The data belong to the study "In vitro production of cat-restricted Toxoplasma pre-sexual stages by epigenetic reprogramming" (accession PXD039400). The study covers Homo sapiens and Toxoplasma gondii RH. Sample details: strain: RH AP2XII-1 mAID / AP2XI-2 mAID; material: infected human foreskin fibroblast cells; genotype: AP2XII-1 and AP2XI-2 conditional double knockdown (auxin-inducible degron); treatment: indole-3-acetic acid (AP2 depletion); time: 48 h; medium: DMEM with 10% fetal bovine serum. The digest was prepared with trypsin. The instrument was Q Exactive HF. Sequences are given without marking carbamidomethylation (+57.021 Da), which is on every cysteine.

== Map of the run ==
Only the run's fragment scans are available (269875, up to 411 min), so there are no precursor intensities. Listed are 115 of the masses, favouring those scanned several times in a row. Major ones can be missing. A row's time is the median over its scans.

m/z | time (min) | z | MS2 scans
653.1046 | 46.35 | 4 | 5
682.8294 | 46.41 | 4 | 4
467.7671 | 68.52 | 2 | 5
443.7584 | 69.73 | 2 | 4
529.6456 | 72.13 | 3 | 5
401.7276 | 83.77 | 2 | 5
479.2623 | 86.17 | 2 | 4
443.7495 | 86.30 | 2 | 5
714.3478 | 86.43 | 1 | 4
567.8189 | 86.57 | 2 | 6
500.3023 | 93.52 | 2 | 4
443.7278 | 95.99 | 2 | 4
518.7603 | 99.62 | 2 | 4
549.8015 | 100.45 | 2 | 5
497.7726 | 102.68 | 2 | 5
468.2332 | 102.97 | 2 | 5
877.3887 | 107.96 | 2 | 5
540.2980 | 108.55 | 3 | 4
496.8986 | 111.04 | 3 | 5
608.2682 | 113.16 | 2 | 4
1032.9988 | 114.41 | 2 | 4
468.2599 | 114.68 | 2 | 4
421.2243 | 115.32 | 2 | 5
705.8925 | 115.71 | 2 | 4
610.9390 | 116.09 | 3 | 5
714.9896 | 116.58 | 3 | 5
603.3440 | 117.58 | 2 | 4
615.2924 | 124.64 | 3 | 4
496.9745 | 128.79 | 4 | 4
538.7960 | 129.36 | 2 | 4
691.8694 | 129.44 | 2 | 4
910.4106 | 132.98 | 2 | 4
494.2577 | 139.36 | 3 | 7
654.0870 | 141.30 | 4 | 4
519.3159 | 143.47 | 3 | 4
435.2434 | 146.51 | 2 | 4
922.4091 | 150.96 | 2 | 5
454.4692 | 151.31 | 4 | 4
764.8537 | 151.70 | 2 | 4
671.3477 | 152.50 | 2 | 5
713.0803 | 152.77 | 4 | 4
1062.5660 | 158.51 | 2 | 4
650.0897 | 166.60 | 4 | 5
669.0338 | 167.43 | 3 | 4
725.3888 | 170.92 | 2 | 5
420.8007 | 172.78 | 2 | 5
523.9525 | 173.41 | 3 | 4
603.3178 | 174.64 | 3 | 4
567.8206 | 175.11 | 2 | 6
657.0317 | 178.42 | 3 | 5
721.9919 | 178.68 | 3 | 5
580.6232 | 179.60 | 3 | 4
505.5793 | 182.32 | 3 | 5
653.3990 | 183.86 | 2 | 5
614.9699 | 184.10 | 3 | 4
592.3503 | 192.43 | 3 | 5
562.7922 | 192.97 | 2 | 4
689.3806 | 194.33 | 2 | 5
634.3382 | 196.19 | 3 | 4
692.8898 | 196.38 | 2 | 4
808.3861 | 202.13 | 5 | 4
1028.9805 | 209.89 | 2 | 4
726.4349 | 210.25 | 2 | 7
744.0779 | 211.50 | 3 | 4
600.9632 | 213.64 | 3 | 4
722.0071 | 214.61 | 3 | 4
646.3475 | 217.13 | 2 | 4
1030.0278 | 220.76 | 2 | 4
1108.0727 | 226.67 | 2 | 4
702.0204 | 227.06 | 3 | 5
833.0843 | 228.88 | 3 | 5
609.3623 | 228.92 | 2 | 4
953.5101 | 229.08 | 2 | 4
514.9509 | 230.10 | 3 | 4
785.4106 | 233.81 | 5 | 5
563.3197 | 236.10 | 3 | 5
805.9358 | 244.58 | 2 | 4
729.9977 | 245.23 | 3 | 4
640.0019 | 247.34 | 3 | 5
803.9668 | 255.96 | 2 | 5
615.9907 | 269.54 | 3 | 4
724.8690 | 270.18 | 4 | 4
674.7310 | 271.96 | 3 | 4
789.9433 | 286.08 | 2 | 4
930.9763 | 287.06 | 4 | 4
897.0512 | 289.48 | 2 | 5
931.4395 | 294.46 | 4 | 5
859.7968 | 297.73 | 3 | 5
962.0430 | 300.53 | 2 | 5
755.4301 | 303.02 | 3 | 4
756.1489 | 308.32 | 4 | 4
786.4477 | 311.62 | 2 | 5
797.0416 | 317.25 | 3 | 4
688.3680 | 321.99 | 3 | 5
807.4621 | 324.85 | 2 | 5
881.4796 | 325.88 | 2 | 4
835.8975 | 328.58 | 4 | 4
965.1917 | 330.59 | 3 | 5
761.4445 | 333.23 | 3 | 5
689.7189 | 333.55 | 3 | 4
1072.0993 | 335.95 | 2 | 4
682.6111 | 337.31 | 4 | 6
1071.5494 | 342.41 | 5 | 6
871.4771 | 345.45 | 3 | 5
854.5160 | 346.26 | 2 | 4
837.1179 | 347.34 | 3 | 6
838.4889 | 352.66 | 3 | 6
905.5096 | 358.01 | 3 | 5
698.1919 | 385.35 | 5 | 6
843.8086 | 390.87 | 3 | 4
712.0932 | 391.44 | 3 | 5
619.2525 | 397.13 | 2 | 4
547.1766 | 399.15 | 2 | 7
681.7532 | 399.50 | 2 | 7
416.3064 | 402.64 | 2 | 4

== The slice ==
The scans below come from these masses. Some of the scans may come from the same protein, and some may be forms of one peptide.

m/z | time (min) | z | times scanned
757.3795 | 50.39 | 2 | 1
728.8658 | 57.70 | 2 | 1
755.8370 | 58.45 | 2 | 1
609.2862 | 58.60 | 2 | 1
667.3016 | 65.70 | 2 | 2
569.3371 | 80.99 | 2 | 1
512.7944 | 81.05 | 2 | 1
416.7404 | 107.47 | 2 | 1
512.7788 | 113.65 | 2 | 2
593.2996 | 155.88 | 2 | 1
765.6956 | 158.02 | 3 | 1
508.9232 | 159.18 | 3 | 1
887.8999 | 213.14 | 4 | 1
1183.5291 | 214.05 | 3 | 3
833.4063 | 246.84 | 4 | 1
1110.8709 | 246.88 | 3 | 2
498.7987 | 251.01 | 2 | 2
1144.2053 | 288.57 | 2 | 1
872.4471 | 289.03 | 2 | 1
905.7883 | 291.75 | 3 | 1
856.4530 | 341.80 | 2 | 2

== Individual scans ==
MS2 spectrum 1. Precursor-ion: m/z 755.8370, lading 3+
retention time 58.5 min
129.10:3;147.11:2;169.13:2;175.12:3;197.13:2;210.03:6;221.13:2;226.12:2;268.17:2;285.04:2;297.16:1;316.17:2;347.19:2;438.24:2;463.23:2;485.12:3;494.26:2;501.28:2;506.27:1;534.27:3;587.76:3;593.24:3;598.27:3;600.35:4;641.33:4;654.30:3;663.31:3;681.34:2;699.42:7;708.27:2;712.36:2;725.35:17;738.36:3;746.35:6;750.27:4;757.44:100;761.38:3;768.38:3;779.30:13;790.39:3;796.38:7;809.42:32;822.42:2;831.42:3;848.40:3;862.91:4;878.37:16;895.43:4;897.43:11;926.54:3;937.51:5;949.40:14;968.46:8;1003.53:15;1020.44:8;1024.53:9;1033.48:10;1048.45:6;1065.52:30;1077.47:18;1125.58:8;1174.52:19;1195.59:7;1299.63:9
Peak identities: no ion series assigned
Interpretation: unassigned
Some peaks fit a peptide that may have been co-isolated: AGDSDPATAAATFCR, 2+, precursor 755.84. Ions: 175.12 y1; 654.30 y5; 796.38 y7; 897.43 y8; 968.46 y9; 1065.52 y10

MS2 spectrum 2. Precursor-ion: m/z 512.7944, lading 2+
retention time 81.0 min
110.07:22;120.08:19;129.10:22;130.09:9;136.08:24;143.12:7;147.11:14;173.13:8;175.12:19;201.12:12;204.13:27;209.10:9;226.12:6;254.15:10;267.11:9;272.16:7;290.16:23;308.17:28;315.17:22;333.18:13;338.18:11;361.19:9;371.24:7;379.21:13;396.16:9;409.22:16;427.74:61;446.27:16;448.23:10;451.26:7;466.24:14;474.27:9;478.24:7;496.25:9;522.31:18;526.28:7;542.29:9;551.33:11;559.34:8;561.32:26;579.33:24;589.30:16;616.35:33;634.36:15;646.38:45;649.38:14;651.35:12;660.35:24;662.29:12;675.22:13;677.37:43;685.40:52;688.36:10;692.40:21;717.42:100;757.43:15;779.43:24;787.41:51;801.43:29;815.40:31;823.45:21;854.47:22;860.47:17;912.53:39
Peak identities: 147.11 y1; 204.13 y2; 333.18 y3; 446.27 y4; 559.34 y5; 646.38 y6; 717.42 y7; 854.47 y8; 427.74 y8^2; 308.17 b3; 379.21 b4; 466.24 b5; 579.33 b6; 290.16 b6^2; 692.40 b7; 129.10 y1-H2O; 130.09 y1-NH3; 315.17 y3-H2O; 448.23 b5-H2O; 561.32 b6-H2O; 860.47 b9-H2O; 143.12 a2; 551.33 a6; 173.13 int. SL-CO; 201.12 int. SL; 209.10 int. HA; 254.15 int. ASL-H2O; 272.16 int. ASL; 409.22 int. LHAS; 110.07 imm(H)
Interpretation: GLHASLLEGK, 99%
From: SAG-related sequence protein SRS48Q (TGRH88_038580, A0A7J6JXL1, Toxoplasma gondii)

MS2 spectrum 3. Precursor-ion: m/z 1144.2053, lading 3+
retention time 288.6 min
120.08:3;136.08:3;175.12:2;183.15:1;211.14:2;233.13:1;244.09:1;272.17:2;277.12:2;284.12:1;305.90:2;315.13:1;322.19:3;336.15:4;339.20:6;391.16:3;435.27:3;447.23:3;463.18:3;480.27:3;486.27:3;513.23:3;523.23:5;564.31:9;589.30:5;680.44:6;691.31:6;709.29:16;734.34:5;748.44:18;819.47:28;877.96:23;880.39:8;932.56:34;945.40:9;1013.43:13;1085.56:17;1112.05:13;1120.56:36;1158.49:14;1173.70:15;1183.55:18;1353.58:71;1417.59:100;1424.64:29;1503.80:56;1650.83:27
Peak identities: 175.12 y1; 322.19 y2; 435.27 y3; 564.31 y4; 339.20 y5^2; 748.44 y6; 819.47 y7; 932.56 y8; 1173.70 y10; 1503.80 y14; 877.96 y16^2; 1120.56 y21^2; 1112.05 y21-NH3^2; 315.13 int. NEA; 391.16 int. FEN; 120.08 imm(F)
Interpretation: GDFENEGNEAQATANQHNGSADQLLAAIEIFR, 90%
From: Rhoptry neck protein RON2 (TGVEG_300100, V4YYL5, Toxoplasma gondii)

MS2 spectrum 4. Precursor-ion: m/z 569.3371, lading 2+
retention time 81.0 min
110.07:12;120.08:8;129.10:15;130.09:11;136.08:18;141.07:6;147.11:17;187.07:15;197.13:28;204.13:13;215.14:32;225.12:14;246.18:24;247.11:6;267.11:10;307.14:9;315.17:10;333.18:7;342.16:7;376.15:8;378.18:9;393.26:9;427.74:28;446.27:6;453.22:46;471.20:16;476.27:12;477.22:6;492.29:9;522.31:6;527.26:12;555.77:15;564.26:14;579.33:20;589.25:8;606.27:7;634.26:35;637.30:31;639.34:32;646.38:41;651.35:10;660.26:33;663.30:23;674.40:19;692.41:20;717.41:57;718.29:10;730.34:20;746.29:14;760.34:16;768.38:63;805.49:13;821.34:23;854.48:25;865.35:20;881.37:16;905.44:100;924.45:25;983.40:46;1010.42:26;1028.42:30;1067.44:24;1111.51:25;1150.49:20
Relative to scan 2, this peptide measures about 113.09 Da heavier. Recurring here: that scan's y1, y2, y3, y4, y6, y7, y8 and y8^2. Shifted by that mass: scan 2's b4 to 492.29 (b5 here), b5 to 579.33 (b6 here), b6 to 692.41 (b7 here), b7 to 805.49 (b8 here).
Peak identities: 147.11 y1; 204.13 y2; 333.18 y3; 446.27 y4; 646.38 y6; 717.41 y7; 854.48 y8; 427.74 y8^2; 492.29 b5; 579.33 b6; 692.41 b7; 805.49 b8; 129.10 y1-H2O; 130.09 y1-NH3; 315.17 y3-H2O; 674.40 b7-H2O; 110.07 imm(H)
Interpretation: LGLHASLLEGK, 99%
From: SAG-related sequence protein SRS48Q (TGRH88_038580, A0A7J6JXL1, Toxoplasma gondii)

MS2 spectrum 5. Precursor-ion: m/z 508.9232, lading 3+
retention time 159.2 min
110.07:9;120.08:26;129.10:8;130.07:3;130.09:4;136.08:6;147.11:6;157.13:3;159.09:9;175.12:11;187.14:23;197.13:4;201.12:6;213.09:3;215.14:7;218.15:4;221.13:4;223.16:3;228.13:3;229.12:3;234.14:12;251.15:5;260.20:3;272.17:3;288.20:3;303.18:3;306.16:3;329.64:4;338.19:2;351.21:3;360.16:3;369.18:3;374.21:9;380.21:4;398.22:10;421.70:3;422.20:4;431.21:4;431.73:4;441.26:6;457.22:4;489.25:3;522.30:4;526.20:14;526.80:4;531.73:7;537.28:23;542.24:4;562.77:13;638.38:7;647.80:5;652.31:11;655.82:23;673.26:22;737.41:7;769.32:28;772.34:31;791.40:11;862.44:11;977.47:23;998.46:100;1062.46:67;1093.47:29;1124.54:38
Peak identities: 147.11 y1; 218.15 y2; 374.21 y6^2; 862.44 y7; 431.73 y7^2; 977.47 y8; 1124.54 y9; 562.77 y9^2; 655.82 y10^2; 215.14 b2; 129.10 y1-H2O; 130.09 y1-NH3; 201.12 y2-NH3; 197.13 b2-H2O; 187.14 a2; 120.08 imm(F); 159.09 imm(W)
Interpretation: TLWFDDRELMAK, 99%
From: Rhoptry neck protein RON2 (TGVEG_300100, V4YYL5, Toxoplasma gondii)

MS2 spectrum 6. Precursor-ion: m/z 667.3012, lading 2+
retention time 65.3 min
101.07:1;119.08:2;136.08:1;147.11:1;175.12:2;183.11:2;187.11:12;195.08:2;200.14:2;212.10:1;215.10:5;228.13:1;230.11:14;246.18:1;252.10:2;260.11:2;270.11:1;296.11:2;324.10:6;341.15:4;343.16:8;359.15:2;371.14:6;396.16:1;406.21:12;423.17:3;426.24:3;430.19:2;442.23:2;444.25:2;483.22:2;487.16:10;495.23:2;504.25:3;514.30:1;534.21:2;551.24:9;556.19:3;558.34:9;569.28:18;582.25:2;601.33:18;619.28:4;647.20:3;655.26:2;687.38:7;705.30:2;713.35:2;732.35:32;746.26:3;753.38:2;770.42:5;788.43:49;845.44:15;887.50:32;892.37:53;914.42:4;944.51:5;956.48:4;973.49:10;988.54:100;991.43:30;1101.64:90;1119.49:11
Peak identities: 147.11 y1; 246.18 y2; 406.21 y3; 569.28 y4; 732.35 y5; 892.37 y6; 991.43 y7; 1119.49 y8; 215.10 b2; 343.16 b3; 442.23 b4; 187.11 a2; 423.17 int. VCY; 487.16 int. CYY; 647.20 int. CYYC; 101.07 imm(Q); 136.08 imm(Y)
Interpretation: DVQVCYYCVK, 99%
From: SAG-related sequence protein SRS48Q (TGRH88_038580, A0A7J6JXL1, Toxoplasma gondii)
Likely co-fragmented peptide: TQITVTEVNVAR, 2+, precursor 665.87. Ions: 175.12 y1; 230.11 b2; 444.25 b4; 558.34 y5; 687.38 y6; 788.43 y7; 887.50 y8; 988.54 y9

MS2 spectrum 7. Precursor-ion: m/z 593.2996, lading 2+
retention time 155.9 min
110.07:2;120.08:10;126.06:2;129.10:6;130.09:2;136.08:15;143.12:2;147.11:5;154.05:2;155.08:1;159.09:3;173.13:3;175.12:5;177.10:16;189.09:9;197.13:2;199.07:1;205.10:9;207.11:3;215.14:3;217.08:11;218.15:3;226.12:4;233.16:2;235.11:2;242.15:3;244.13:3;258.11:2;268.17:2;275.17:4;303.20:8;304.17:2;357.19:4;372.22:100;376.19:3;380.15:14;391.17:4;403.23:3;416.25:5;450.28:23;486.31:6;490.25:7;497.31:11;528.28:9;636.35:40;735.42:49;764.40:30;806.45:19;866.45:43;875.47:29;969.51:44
Peak identities: 147.11 y1; 303.20 y3; 450.28 y4; 636.35 y5; 735.42 y6; 806.45 y7; 969.51 y8; 217.08 b2; 380.15 b3; 129.10 y1-H2O; 130.09 y1-NH3; 199.07 b2-H2O; 189.09 a2; 177.10 int. FG-CO; 205.10 int. FG; 207.11 int. YA-CO; 235.11 int. YA; 304.17 int. FGV; 357.19 int. AVW; 391.17 int. WFG; 120.08 imm(F); 136.08 imm(Y); 159.09 imm(W)
Interpretation: SEYAVWFGVK, 99%
From: Rhoptry neck protein RON2 (TGVEG_300100, V4YYL5, Toxoplasma gondii)

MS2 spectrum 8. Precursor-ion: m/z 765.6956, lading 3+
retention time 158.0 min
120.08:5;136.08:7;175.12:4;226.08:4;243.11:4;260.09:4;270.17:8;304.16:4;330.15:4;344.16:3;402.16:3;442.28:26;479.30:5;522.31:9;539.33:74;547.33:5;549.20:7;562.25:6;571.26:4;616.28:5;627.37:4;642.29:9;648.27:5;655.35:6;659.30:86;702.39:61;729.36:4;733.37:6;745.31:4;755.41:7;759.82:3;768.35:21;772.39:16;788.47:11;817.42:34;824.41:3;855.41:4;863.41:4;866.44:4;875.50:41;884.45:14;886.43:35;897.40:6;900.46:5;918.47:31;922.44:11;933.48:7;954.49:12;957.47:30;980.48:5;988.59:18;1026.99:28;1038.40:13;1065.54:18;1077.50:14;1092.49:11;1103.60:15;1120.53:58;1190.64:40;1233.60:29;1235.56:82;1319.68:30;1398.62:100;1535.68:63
Peak identities: 175.12 y1; 304.16 y2; 562.25 y4; 659.30 y5; 330.15 y5^2; 772.39 y6; 886.43 y7; 957.47 y8; 1120.53 y9; 1235.56 y10; 1398.62 y11; 1535.68 y12; 768.35 y12^2; 1026.99 y17^2; 243.11 b2; 226.08 b2-NH3; 120.08 imm(F); 136.08 imm(Y)
Interpretation: NQGFLSIHYDYANLPEEER, 99%
From: Rhoptry neck protein RON2 (TGVEG_300100, V4YYL5, Toxoplasma gondii)

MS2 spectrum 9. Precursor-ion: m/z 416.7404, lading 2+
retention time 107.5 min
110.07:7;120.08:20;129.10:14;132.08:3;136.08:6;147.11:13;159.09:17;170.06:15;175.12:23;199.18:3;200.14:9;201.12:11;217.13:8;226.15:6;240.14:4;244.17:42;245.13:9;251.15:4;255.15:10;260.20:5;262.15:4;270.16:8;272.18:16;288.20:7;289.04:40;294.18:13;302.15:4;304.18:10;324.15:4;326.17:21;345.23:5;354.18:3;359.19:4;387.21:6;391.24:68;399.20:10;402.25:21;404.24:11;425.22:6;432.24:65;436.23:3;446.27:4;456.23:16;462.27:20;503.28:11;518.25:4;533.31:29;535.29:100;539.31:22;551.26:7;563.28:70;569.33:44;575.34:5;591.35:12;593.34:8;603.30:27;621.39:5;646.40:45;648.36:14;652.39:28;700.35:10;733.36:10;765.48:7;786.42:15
Peak identities: 147.11 y1; 294.18 y2; 391.24 y3; 462.27 y4; 533.31 y5; 646.40 y6; 539.31 b5; 129.10 y1-H2O; 272.18 a2; 240.14 int. AAP; 120.08 imm(F); 159.09 imm(W)
Interpretation: WLAAPFK, 99%
From: Rhoptry neck protein RON2 (TGVEG_300100, V4YYL5, Toxoplasma gondii)
Likely co-fragmented peptide: RFQMIPLDPK, 3+, precursor 415.57. Ions: 244.17 y2; 304.18 b2; 359.19 y3; 432.24 b3; 563.28 b4; 569.33 y5

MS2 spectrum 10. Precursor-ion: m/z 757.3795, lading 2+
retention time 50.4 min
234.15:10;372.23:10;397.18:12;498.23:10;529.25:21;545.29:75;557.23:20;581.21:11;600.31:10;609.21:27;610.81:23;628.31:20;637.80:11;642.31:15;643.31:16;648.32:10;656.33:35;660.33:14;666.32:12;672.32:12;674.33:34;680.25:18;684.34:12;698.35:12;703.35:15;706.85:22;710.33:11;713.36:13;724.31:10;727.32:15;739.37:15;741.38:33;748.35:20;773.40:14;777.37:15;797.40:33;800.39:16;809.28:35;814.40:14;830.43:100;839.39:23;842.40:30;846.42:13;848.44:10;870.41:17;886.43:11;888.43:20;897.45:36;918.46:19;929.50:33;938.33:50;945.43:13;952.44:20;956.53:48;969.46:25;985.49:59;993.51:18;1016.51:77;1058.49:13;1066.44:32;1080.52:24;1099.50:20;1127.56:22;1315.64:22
Peak identities: 234.15 y2; 545.29 y5; 674.33 y6; 773.40 y7; 830.43 y8; 929.50 y9; 1016.51 y10; 1315.64 y13; 706.85 y14^2; 498.23 b5; 684.34 b7; 969.46 b10; 656.33 y6-H2O; 1127.56 y11-NH3; 698.35 y14-NH3^2; 666.32 b7-H2O; 724.31 b8-NH3; 952.44 b10-NH3; 397.18 int. PGNQ
Interpretation: TPGNQSVGVEPDVSK, 99%
From: SAG-related sequence protein SRS48Q (TGRH88_038580, A0A7J6JXL1, Toxoplasma gondii)

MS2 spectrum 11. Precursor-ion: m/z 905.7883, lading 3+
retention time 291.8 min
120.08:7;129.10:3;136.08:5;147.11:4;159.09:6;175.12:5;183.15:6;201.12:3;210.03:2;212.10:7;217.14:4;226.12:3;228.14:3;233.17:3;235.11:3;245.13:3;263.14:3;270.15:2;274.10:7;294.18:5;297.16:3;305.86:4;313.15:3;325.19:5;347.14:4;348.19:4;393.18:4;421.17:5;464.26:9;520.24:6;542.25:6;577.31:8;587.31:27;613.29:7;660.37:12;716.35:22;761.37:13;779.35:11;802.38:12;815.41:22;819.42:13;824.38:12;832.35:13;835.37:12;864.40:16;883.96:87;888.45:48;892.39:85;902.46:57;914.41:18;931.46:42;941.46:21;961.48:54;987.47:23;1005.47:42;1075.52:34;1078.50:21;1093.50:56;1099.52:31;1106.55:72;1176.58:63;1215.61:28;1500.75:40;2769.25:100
Peak identities: 147.11 y1; 348.19 y3; 660.37 y6; 961.48 y8; 1075.52 y9; 1176.58 y10; 1500.75 y13; 835.37 b8; 892.39 b9; 1005.47 b10; 1215.61 b12; 129.10 y1-H2O; 987.47 b10-H2O; 183.15 a2; 864.40 a9; 228.14 int. GGI; 325.19 int. IPN; 120.08 imm(F)
Interpretation: LPEGM[Oxidation]SFGGIPIPNLTNWDAQLNSK, 90%
From: Rhoptry neck protein RON2 (TGVEG_300100, V4YYL5, Toxoplasma gondii)

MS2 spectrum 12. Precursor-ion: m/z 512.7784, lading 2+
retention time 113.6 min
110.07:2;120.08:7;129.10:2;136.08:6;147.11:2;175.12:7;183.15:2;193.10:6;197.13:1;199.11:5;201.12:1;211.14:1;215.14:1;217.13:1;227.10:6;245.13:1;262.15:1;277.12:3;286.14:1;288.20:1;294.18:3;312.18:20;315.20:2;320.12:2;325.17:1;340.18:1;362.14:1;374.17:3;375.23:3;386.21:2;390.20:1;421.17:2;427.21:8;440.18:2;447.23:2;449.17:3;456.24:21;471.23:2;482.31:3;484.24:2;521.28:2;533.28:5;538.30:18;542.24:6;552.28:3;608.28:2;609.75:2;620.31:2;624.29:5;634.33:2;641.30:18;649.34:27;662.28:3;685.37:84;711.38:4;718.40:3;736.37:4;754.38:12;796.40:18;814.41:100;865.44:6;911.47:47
Peak identities: 175.12 y1; 262.15 y2; 375.23 y3; 538.30 y4; 685.37 y5; 814.41 y6; 911.47 y7; 456.24 y7^2; 211.14 b2; 340.18 b3; 245.13 y2-NH3; 521.28 y4-NH3; 796.40 y6-H2O; 447.23 y7-H2O^2; 183.15 a2; 199.11 int. PE-CO; 201.12 int. LS; 227.10 int. PE; 277.12 int. EF; 374.17 int. PEF; 440.18 int. EFY; 120.08 imm(F); 136.08 imm(Y)
Interpretation: LPEFYLSR, 99%
From: PHD-finger domain-containing protein (BN1205_024690, V4ZPR2, Toxoplasma gondii)

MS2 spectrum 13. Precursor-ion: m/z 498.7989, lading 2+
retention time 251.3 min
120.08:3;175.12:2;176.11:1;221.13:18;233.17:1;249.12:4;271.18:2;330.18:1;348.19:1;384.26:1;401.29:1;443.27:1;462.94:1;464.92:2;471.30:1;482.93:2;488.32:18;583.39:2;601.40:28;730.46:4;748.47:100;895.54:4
Peak identities: 175.12 y1; 401.29 y3; 488.32 y4; 601.40 y5; 748.47 y6; 895.54 y7; 249.12 b2; 271.18 y2-NH3; 384.26 y3-NH3; 471.30 y4-NH3; 583.39 y5-H2O; 730.46 y6-H2O; 221.13 a2; 330.18 int. FLS-H2O; 348.19 int. FLS; 120.08 imm(F)
Interpretation: TFFLSLLR, 99%
From: Rhoptry neck protein RON2 (TGVEG_300100, V4YYL5, Toxoplasma gondii)

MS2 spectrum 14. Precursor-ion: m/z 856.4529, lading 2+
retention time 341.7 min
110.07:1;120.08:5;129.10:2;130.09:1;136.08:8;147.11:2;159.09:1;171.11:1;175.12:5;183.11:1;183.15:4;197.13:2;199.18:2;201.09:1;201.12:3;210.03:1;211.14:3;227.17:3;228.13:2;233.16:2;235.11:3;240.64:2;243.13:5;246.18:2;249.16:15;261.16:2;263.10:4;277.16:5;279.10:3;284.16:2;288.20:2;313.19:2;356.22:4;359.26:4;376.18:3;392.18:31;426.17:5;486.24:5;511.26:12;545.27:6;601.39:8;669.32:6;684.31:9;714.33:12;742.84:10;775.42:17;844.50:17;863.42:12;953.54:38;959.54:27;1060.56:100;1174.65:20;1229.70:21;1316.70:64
Peak identities: 147.11 y1; 246.18 y2; 359.26 y3; 601.39 y5; 844.50 y7; 959.54 y8; 1060.56 y9; 277.16 b2; 392.18 b3; 129.10 y1-H2O; 130.09 y1-NH3; 249.16 a2; 235.11 int. DF-CO; 243.13 int. LE; 263.10 int. DF; 279.10 int. YD; 356.22 int. LEL; 426.17 int. YDF; 486.24 int. GWLE; 120.08 imm(F); 136.08 imm(Y); 159.09 imm(W)
Interpretation: LYDFITDGWLELVK, 99%
From: Rhoptry neck protein RON2 (TGVEG_300100, V4YYL5, Toxoplasma gondii)

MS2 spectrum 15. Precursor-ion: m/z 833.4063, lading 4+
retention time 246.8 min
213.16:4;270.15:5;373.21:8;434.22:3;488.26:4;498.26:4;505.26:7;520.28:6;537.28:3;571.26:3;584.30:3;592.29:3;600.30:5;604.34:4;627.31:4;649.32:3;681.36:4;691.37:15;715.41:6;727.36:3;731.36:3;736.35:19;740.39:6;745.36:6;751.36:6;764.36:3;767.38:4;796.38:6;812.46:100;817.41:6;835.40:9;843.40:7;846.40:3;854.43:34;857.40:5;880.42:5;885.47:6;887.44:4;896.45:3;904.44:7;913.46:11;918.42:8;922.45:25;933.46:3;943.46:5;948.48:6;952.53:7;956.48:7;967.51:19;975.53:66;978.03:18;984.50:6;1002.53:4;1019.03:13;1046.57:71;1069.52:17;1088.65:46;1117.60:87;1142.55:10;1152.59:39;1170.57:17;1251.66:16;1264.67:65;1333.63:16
Peak identities: 373.21 y3; 520.28 y4; 649.32 y5; 736.35 y6; 922.45 y8; 1069.52 y9; 1170.57 y10; 1333.63 y11; 751.36 y13^2; 843.40 y15^2; 731.36 b7; 1002.53 b10; 817.41 y7-H2O; 904.44 y8-H2O; 270.15 b3-H2O; 584.30 b6-H2O; 913.46 b9-H2O; 984.50 b10-H2O
Interpretation: SVTSQVETVAAQVSEEPSPAYTFSVSEFPEK, 90%
From: SAG-related sequence protein SRS48Q (TGRH88_038580, A0A7J6JXL1, Toxoplasma gondii)
Likely co-fragmented peptide: LSSLFAAYPGILDAAR, 2+, precursor 832.96. Ions: 715.41 y7; 812.46 y8; 975.53 y9; 1046.57 y10; 1117.60 y11; 1264.67 y12

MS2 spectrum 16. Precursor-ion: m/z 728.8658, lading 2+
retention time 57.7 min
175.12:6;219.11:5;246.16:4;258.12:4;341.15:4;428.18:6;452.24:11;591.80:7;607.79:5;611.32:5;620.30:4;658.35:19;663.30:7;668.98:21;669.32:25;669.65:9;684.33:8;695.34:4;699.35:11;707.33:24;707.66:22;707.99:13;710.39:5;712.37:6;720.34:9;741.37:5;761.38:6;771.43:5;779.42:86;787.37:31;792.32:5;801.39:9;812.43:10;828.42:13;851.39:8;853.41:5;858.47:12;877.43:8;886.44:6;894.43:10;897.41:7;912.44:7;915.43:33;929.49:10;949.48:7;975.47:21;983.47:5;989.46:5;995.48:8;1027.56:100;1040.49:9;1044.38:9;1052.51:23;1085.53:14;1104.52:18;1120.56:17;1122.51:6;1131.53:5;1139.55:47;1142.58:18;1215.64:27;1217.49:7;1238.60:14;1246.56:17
Peak identities: 175.12 y1; 611.32 y5; 779.42 y7; 894.43 y8; 995.48 y9; 1052.51 y10; 1139.55 y11; 1238.60 y12; 219.11 b2; 877.43 y8-NH3; 1122.51 y11-NH3; 720.34 parent-NH3^2
Interpretation: FAVSGTDPAALHDR, 99%
From: Rhoptry neck protein RON2 (TGVEG_300100, V4YYL5, Toxoplasma gondii)

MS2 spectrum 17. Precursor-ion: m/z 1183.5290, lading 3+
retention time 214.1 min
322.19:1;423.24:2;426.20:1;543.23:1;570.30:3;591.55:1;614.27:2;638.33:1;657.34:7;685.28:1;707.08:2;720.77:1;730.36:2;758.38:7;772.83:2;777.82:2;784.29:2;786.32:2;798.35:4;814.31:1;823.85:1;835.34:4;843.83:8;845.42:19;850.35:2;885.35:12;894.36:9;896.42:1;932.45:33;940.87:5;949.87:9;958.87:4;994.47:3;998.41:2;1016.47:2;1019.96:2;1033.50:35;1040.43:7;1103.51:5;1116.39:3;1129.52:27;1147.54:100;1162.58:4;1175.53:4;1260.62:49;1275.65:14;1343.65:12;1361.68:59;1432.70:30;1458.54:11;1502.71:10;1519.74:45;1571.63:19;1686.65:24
Peak identities: 322.19 y2; 423.24 y3; 570.30 y4; 657.34 y5; 758.38 y6; 845.42 y7; 932.45 y8; 1033.50 y9; 1147.54 y10; 1260.62 y11; 1361.68 y12; 1432.70 y13; 1519.74 y14; 1040.43 b10; 1458.54 b13; 1571.63 b14; 786.32 b14^2; 1686.65 b15; 843.83 b15^2; 894.36 b16^2; 958.87 b17^2; 1016.47 y9-NH3; 1129.52 y10-H2O; 1343.65 y12-H2O; 1502.71 y14-NH3; 426.20 b5-H2O; 885.35 b9-H2O; 720.77 b13-H2O^2; 949.87 b17-H2O^2
Interpretation: AAAETSENEHECELDTELSATLNTSSTSFTFR, 99%
From: SAG-related sequence protein SRS48Q (TGRH88_038580, A0A7J6JXL1, Toxoplasma gondii)

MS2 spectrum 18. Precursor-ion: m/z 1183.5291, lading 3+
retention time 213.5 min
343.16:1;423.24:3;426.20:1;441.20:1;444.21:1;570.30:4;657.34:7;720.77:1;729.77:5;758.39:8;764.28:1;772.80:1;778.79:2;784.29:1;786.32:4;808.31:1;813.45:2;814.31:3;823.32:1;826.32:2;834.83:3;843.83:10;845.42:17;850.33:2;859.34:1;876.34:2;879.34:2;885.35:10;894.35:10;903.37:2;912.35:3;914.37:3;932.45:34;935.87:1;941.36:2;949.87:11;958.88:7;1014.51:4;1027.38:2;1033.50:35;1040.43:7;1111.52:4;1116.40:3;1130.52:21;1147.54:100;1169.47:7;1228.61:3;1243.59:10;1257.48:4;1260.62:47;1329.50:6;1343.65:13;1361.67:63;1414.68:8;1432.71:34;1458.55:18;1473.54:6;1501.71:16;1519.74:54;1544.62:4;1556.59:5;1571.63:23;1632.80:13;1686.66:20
Same precursor as scan 17. Recurring here: scan 17's y7, y8, y9, y10, y11, y12, y13 and y14.
Peak identities: 423.24 y3; 570.30 y4; 657.34 y5; 758.39 y6; 845.42 y7; 932.45 y8; 1033.50 y9; 1147.54 y10; 1260.62 y11; 1361.67 y12; 1432.71 y13; 1519.74 y14; 343.16 b4; 444.21 b5; 903.37 b9; 1040.43 b10; 1169.47 b11; 1329.50 b12; 1458.55 b13; 729.77 b13^2; 1571.63 b14; 786.32 b14^2; 1686.66 b15; 843.83 b15^2; 894.35 b16^2; 958.88 b17^2; 1130.52 y10-NH3; 1243.59 y11-NH3; 1343.65 y12-H2O; 426.20 b5-H2O; 720.77 b13-H2O^2; 834.83 b15-H2O^2; 949.87 b17-H2O^2
Interpretation: AAAETSENEHECELDTELSATLNTSSTSFTFR, 99%
From: SAG-related sequence protein SRS48Q (TGRH88_038580, A0A7J6JXL1, Toxoplasma gondii)

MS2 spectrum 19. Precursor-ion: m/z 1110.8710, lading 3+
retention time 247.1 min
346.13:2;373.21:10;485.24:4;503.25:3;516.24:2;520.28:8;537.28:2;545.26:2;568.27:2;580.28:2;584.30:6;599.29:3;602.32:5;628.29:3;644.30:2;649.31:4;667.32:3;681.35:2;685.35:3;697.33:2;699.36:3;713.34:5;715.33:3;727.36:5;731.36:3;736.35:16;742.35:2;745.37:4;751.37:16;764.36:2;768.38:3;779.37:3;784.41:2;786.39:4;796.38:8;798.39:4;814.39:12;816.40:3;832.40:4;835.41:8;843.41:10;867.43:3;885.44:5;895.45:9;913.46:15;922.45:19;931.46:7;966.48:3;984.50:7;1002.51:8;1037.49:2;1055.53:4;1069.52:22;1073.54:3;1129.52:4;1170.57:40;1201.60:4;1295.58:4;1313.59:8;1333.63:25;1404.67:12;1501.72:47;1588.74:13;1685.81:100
The same neutral mass as scan 15, at another charge and at about the same time. The peaks in common include that scan's y5, y6, y8, y9, y10, y11, y13^2 and y15^2.
Peak identities: 373.21 y3; 520.28 y4; 649.31 y5; 736.35 y6; 835.41 y7; 922.45 y8; 1069.52 y9; 1170.57 y10; 1333.63 y11; 667.32 y11^2; 1404.67 y12; 1501.72 y13; 751.37 y13^2; 1588.74 y14; 1685.81 y15; 843.41 y15^2; 1129.52 y20^2; 503.25 b5; 602.32 b6; 731.36 b7; 832.40 b8; 931.46 b9; 1002.51 b10; 1073.54 b11; 1201.60 b12; 742.35 y13-H2O^2; 485.24 b5-H2O; 584.30 b6-H2O; 713.34 b7-H2O; 814.39 b8-H2O; 913.46 b9-H2O; 984.50 b10-H2O; 1055.53 b11-H2O; 346.13 int. SEE; 516.24 int. PSPAY; 580.28 int. PAYTF
Interpretation: SVTSQVETVAAQVSEEPSPAYTFSVSEFPEK, 99%
From: SAG-related sequence protein SRS48Q (TGRH88_038580, A0A7J6JXL1, Toxoplasma gondii)

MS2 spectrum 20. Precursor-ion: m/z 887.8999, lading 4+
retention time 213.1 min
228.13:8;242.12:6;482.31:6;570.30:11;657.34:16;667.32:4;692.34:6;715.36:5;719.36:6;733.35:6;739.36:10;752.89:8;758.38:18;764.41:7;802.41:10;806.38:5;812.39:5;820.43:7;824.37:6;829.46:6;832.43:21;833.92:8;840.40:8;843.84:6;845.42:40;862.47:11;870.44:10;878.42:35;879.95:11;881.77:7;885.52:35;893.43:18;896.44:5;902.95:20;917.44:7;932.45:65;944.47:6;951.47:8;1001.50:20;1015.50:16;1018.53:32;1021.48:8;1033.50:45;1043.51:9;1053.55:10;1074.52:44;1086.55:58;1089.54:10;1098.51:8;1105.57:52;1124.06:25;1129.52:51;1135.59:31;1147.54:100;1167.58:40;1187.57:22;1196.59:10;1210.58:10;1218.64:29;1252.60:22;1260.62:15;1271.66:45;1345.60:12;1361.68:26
Same neutral mass as scan 18, in a different charge state and at about the same time. Recurring here: that scan's y5, y6, y7, y8, y9, y10, y11 and y12.
Peak identities: 570.30 y4; 657.34 y5; 758.38 y6; 845.42 y7; 932.45 y8; 1033.50 y9; 1147.54 y10; 1260.62 y11; 1361.68 y12; 843.84 b15^2; 1129.52 y10-H2O
Interpretation: AAAETSENEHECELDTELSATLNTSSTSFTFR, 90%
From: SAG-related sequence protein SRS48Q (TGRH88_038580, A0A7J6JXL1, Toxoplasma gondii)

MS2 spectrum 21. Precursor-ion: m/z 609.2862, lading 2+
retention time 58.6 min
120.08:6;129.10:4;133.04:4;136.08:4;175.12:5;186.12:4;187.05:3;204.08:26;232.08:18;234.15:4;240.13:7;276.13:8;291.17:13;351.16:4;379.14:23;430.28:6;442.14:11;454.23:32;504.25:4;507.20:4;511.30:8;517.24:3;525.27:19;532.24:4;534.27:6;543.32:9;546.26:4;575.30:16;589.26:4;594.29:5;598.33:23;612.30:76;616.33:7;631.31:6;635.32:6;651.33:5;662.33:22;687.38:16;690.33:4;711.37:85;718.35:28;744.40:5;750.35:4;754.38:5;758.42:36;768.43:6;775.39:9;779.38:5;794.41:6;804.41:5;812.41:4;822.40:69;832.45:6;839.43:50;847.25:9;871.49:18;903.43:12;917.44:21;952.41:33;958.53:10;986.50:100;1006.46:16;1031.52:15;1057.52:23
Peak identities: 234.15 y2; 291.17 y3; 454.23 y4; 525.27 y5; 612.30 y6; 711.37 y7; 839.43 y8; 986.50 y9; 1057.52 y10; 232.08 b2; 379.14 b3; 507.20 b4; 129.10 y1-H2O; 594.29 y6-H2O; 822.40 y8-NH3; 133.04 a1; 204.08 a2; 276.13 int. FQ; 120.08 imm(F); 136.08 imm(Y)
Interpretation: CAFQVSAYGSK, 99%
From: SAG-related sequence protein SRS48Q (TGRH88_038580, A0A7J6JXL1, Toxoplasma gondii)

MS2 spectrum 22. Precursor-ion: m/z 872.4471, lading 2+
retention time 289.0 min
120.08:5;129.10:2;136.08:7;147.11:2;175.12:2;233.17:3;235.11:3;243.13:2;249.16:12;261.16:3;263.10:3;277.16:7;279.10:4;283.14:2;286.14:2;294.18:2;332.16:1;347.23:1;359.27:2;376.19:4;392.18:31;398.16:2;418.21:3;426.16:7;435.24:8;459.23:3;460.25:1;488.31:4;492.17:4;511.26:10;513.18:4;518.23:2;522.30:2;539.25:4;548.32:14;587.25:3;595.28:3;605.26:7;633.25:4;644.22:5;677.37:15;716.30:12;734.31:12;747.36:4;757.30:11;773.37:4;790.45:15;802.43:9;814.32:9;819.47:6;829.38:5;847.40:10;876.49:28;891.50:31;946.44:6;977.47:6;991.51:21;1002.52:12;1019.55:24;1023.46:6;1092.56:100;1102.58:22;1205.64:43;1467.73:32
Compared with scan 14, this peptide measures about 31.99 Da heavier. Shared peaks include scan 14's b2, b3, y1 and y3. Moved by the same mass: scan 14's y7 to 876.49, y8 to 991.51, y9 to 1092.56.
Peak identities: 147.11 y1; 359.27 y3; 488.31 y4; 819.47 y6; 876.49 y7; 991.51 y8; 1092.56 y9; 1205.64 y10; 1467.73 y12; 277.16 b2; 392.18 b3; 539.25 b4; 129.10 y1-H2O; 802.43 y6-NH3; 249.16 a2; 511.26 a4; 233.17 int. FI-CO; 235.11 int. DF-CO; 243.13 int. LE; 261.16 int. FI; 263.10 int. DF; 279.10 int. YD; 332.16 int. W[Dioxidation]L; 376.19 int. DFI; 492.17 int. TDGW[Dioxidation]; 518.23 int. GW[Dioxidation]LE; 120.08 imm(F); 136.08 imm(Y)
Interpretation: LYDFITDGW[Dioxidation]LELVK, 85%
From: Rhoptry neck protein RON2 (TGVEG_300100, V4YYL5, Toxoplasma gondii)

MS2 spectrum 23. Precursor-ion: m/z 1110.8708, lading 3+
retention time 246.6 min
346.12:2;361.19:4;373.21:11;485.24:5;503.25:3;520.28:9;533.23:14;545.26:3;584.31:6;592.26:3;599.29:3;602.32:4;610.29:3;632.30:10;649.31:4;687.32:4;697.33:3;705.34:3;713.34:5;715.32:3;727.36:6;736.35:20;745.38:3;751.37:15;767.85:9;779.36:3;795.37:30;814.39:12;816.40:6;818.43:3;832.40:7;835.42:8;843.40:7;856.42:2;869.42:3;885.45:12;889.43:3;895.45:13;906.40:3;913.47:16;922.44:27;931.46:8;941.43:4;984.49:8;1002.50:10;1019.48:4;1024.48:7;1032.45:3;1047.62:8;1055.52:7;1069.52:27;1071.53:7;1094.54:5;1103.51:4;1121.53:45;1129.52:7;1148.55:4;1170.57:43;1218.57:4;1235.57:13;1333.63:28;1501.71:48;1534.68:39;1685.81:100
The same precursor as scan 19. Shared peaks include that scan's y9, y10, y11, y13, y13^2, y15, y15^2 and y20^2.
Peak identities: 373.21 y3; 520.28 y4; 649.31 y5; 736.35 y6; 835.42 y7; 922.44 y8; 1069.52 y9; 1170.57 y10; 1333.63 y11; 1501.71 y13; 751.37 y13^2; 1685.81 y15; 843.40 y15^2; 1129.52 y20^2; 503.25 b5; 602.32 b6; 832.40 b8; 931.46 b9; 1002.50 b10; 632.30 y5-NH3; 485.24 b5-H2O; 584.31 b6-H2O; 713.34 b7-H2O; 814.39 b8-H2O; 913.47 b9-H2O; 984.49 b10-H2O; 1055.52 b11-H2O; 346.12 int. SEE
Interpretation: SVTSQVETVAAQVSEEPSPAYTFSVSEFPEK, 99%
From: SAG-related sequence protein SRS48Q (TGRH88_038580, A0A7J6JXL1, Toxoplasma gondii)
Likely co-fragmented peptide: ISVGSATECAIELFNNSPSDNPTQYVGDEGR, 3+, precursor 1109.85. Ions: 361.19 y3; 533.23 y5; 1121.53 y10; 1218.57 b12; 1235.57 y11; 1534.68 y14

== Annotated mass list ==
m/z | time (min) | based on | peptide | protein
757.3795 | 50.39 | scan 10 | TPGNQSVGVEPDVSK | SAG-related sequence protein SRS48Q (A0A7J6JXL1)
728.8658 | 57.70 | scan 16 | FAVSGTDPAALHDR | Rhoptry neck protein RON2 (V4YYL5)
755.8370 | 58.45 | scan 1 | unassigned | -
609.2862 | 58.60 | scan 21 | CAFQVSAYGSK | SAG-related sequence protein SRS48Q (A0A7J6JXL1)
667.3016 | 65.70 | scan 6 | DVQVCYYCVK | SAG-related sequence protein SRS48Q (A0A7J6JXL1)
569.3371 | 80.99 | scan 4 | LGLHASLLEGK | SAG-related sequence protein SRS48Q (A0A7J6JXL1)
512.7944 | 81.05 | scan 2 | GLHASLLEGK | SAG-related sequence protein SRS48Q (A0A7J6JXL1)
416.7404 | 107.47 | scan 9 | WLAAPFK | Rhoptry neck protein RON2 (V4YYL5)
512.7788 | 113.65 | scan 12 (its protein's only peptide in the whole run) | LPEFYLSR | PHD-finger domain-containing protein (V4ZPR2) (rests on one peptide)
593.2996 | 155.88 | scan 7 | SEYAVWFGVK | Rhoptry neck protein RON2 (V4YYL5)
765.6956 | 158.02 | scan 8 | NQGFLSIHYDYANLPEEER | Rhoptry neck protein RON2 (V4YYL5)
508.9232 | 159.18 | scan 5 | TLWFDDRELMAK | Rhoptry neck protein RON2 (V4YYL5)
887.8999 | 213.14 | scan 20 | AAAETSENEHECELDTELSATLNTSSTSFTFR | SAG-related sequence protein SRS48Q (A0A7J6JXL1)
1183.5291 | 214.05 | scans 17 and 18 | AAAETSENEHECELDTELSATLNTSSTSFTFR | SAG-related sequence protein SRS48Q (A0A7J6JXL1)
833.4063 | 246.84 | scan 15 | SVTSQVETVAAQVSEEPSPAYTFSVSEFPEK | SAG-related sequence protein SRS48Q (A0A7J6JXL1)
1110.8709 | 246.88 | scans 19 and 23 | SVTSQVETVAAQVSEEPSPAYTFSVSEFPEK | SAG-related sequence protein SRS48Q (A0A7J6JXL1)
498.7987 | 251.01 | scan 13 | TFFLSLLR | Rhoptry neck protein RON2 (V4YYL5)
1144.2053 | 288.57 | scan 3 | GDFENEGNEAQATANQHNGSADQLLAAIEIFR | Rhoptry neck protein RON2 (V4YYL5)
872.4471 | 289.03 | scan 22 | LYDFITDGW[Dioxidation]LELVK | Rhoptry neck protein RON2 (V4YYL5)
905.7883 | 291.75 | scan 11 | LPEGM[Oxidation]SFGGIPIPNLTNWDAQLNSK | Rhoptry neck protein RON2 (V4YYL5)
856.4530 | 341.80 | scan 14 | LYDFITDGWLELVK | Rhoptry neck protein RON2 (V4YYL5)

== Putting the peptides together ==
- Scans 2, 4, 6, 10, 15, 17, 18, 19, 20, 21 and 23: 7 peptides of SAG-related sequence protein SRS48Q (TGRH88_038580, A0A7J6JXL1, Toxoplasma gondii). These scans cover residues 156-170, 181-223 and 253-304 of its 365 residues.
- Scans 3, 5, 7, 8, 9, 11, 13, 14, 16 and 22: 9 peptides of Rhoptry neck protein RON2 (TGVEG_300100, V4YYL5, Toxoplasma gondii). These scans cover residues 368-399, 619-630, 781-794, 929-953, 1021-1028, 1033-1042, 1067-1080, 1118-1136 and 1393-1399 of its 1479 residues.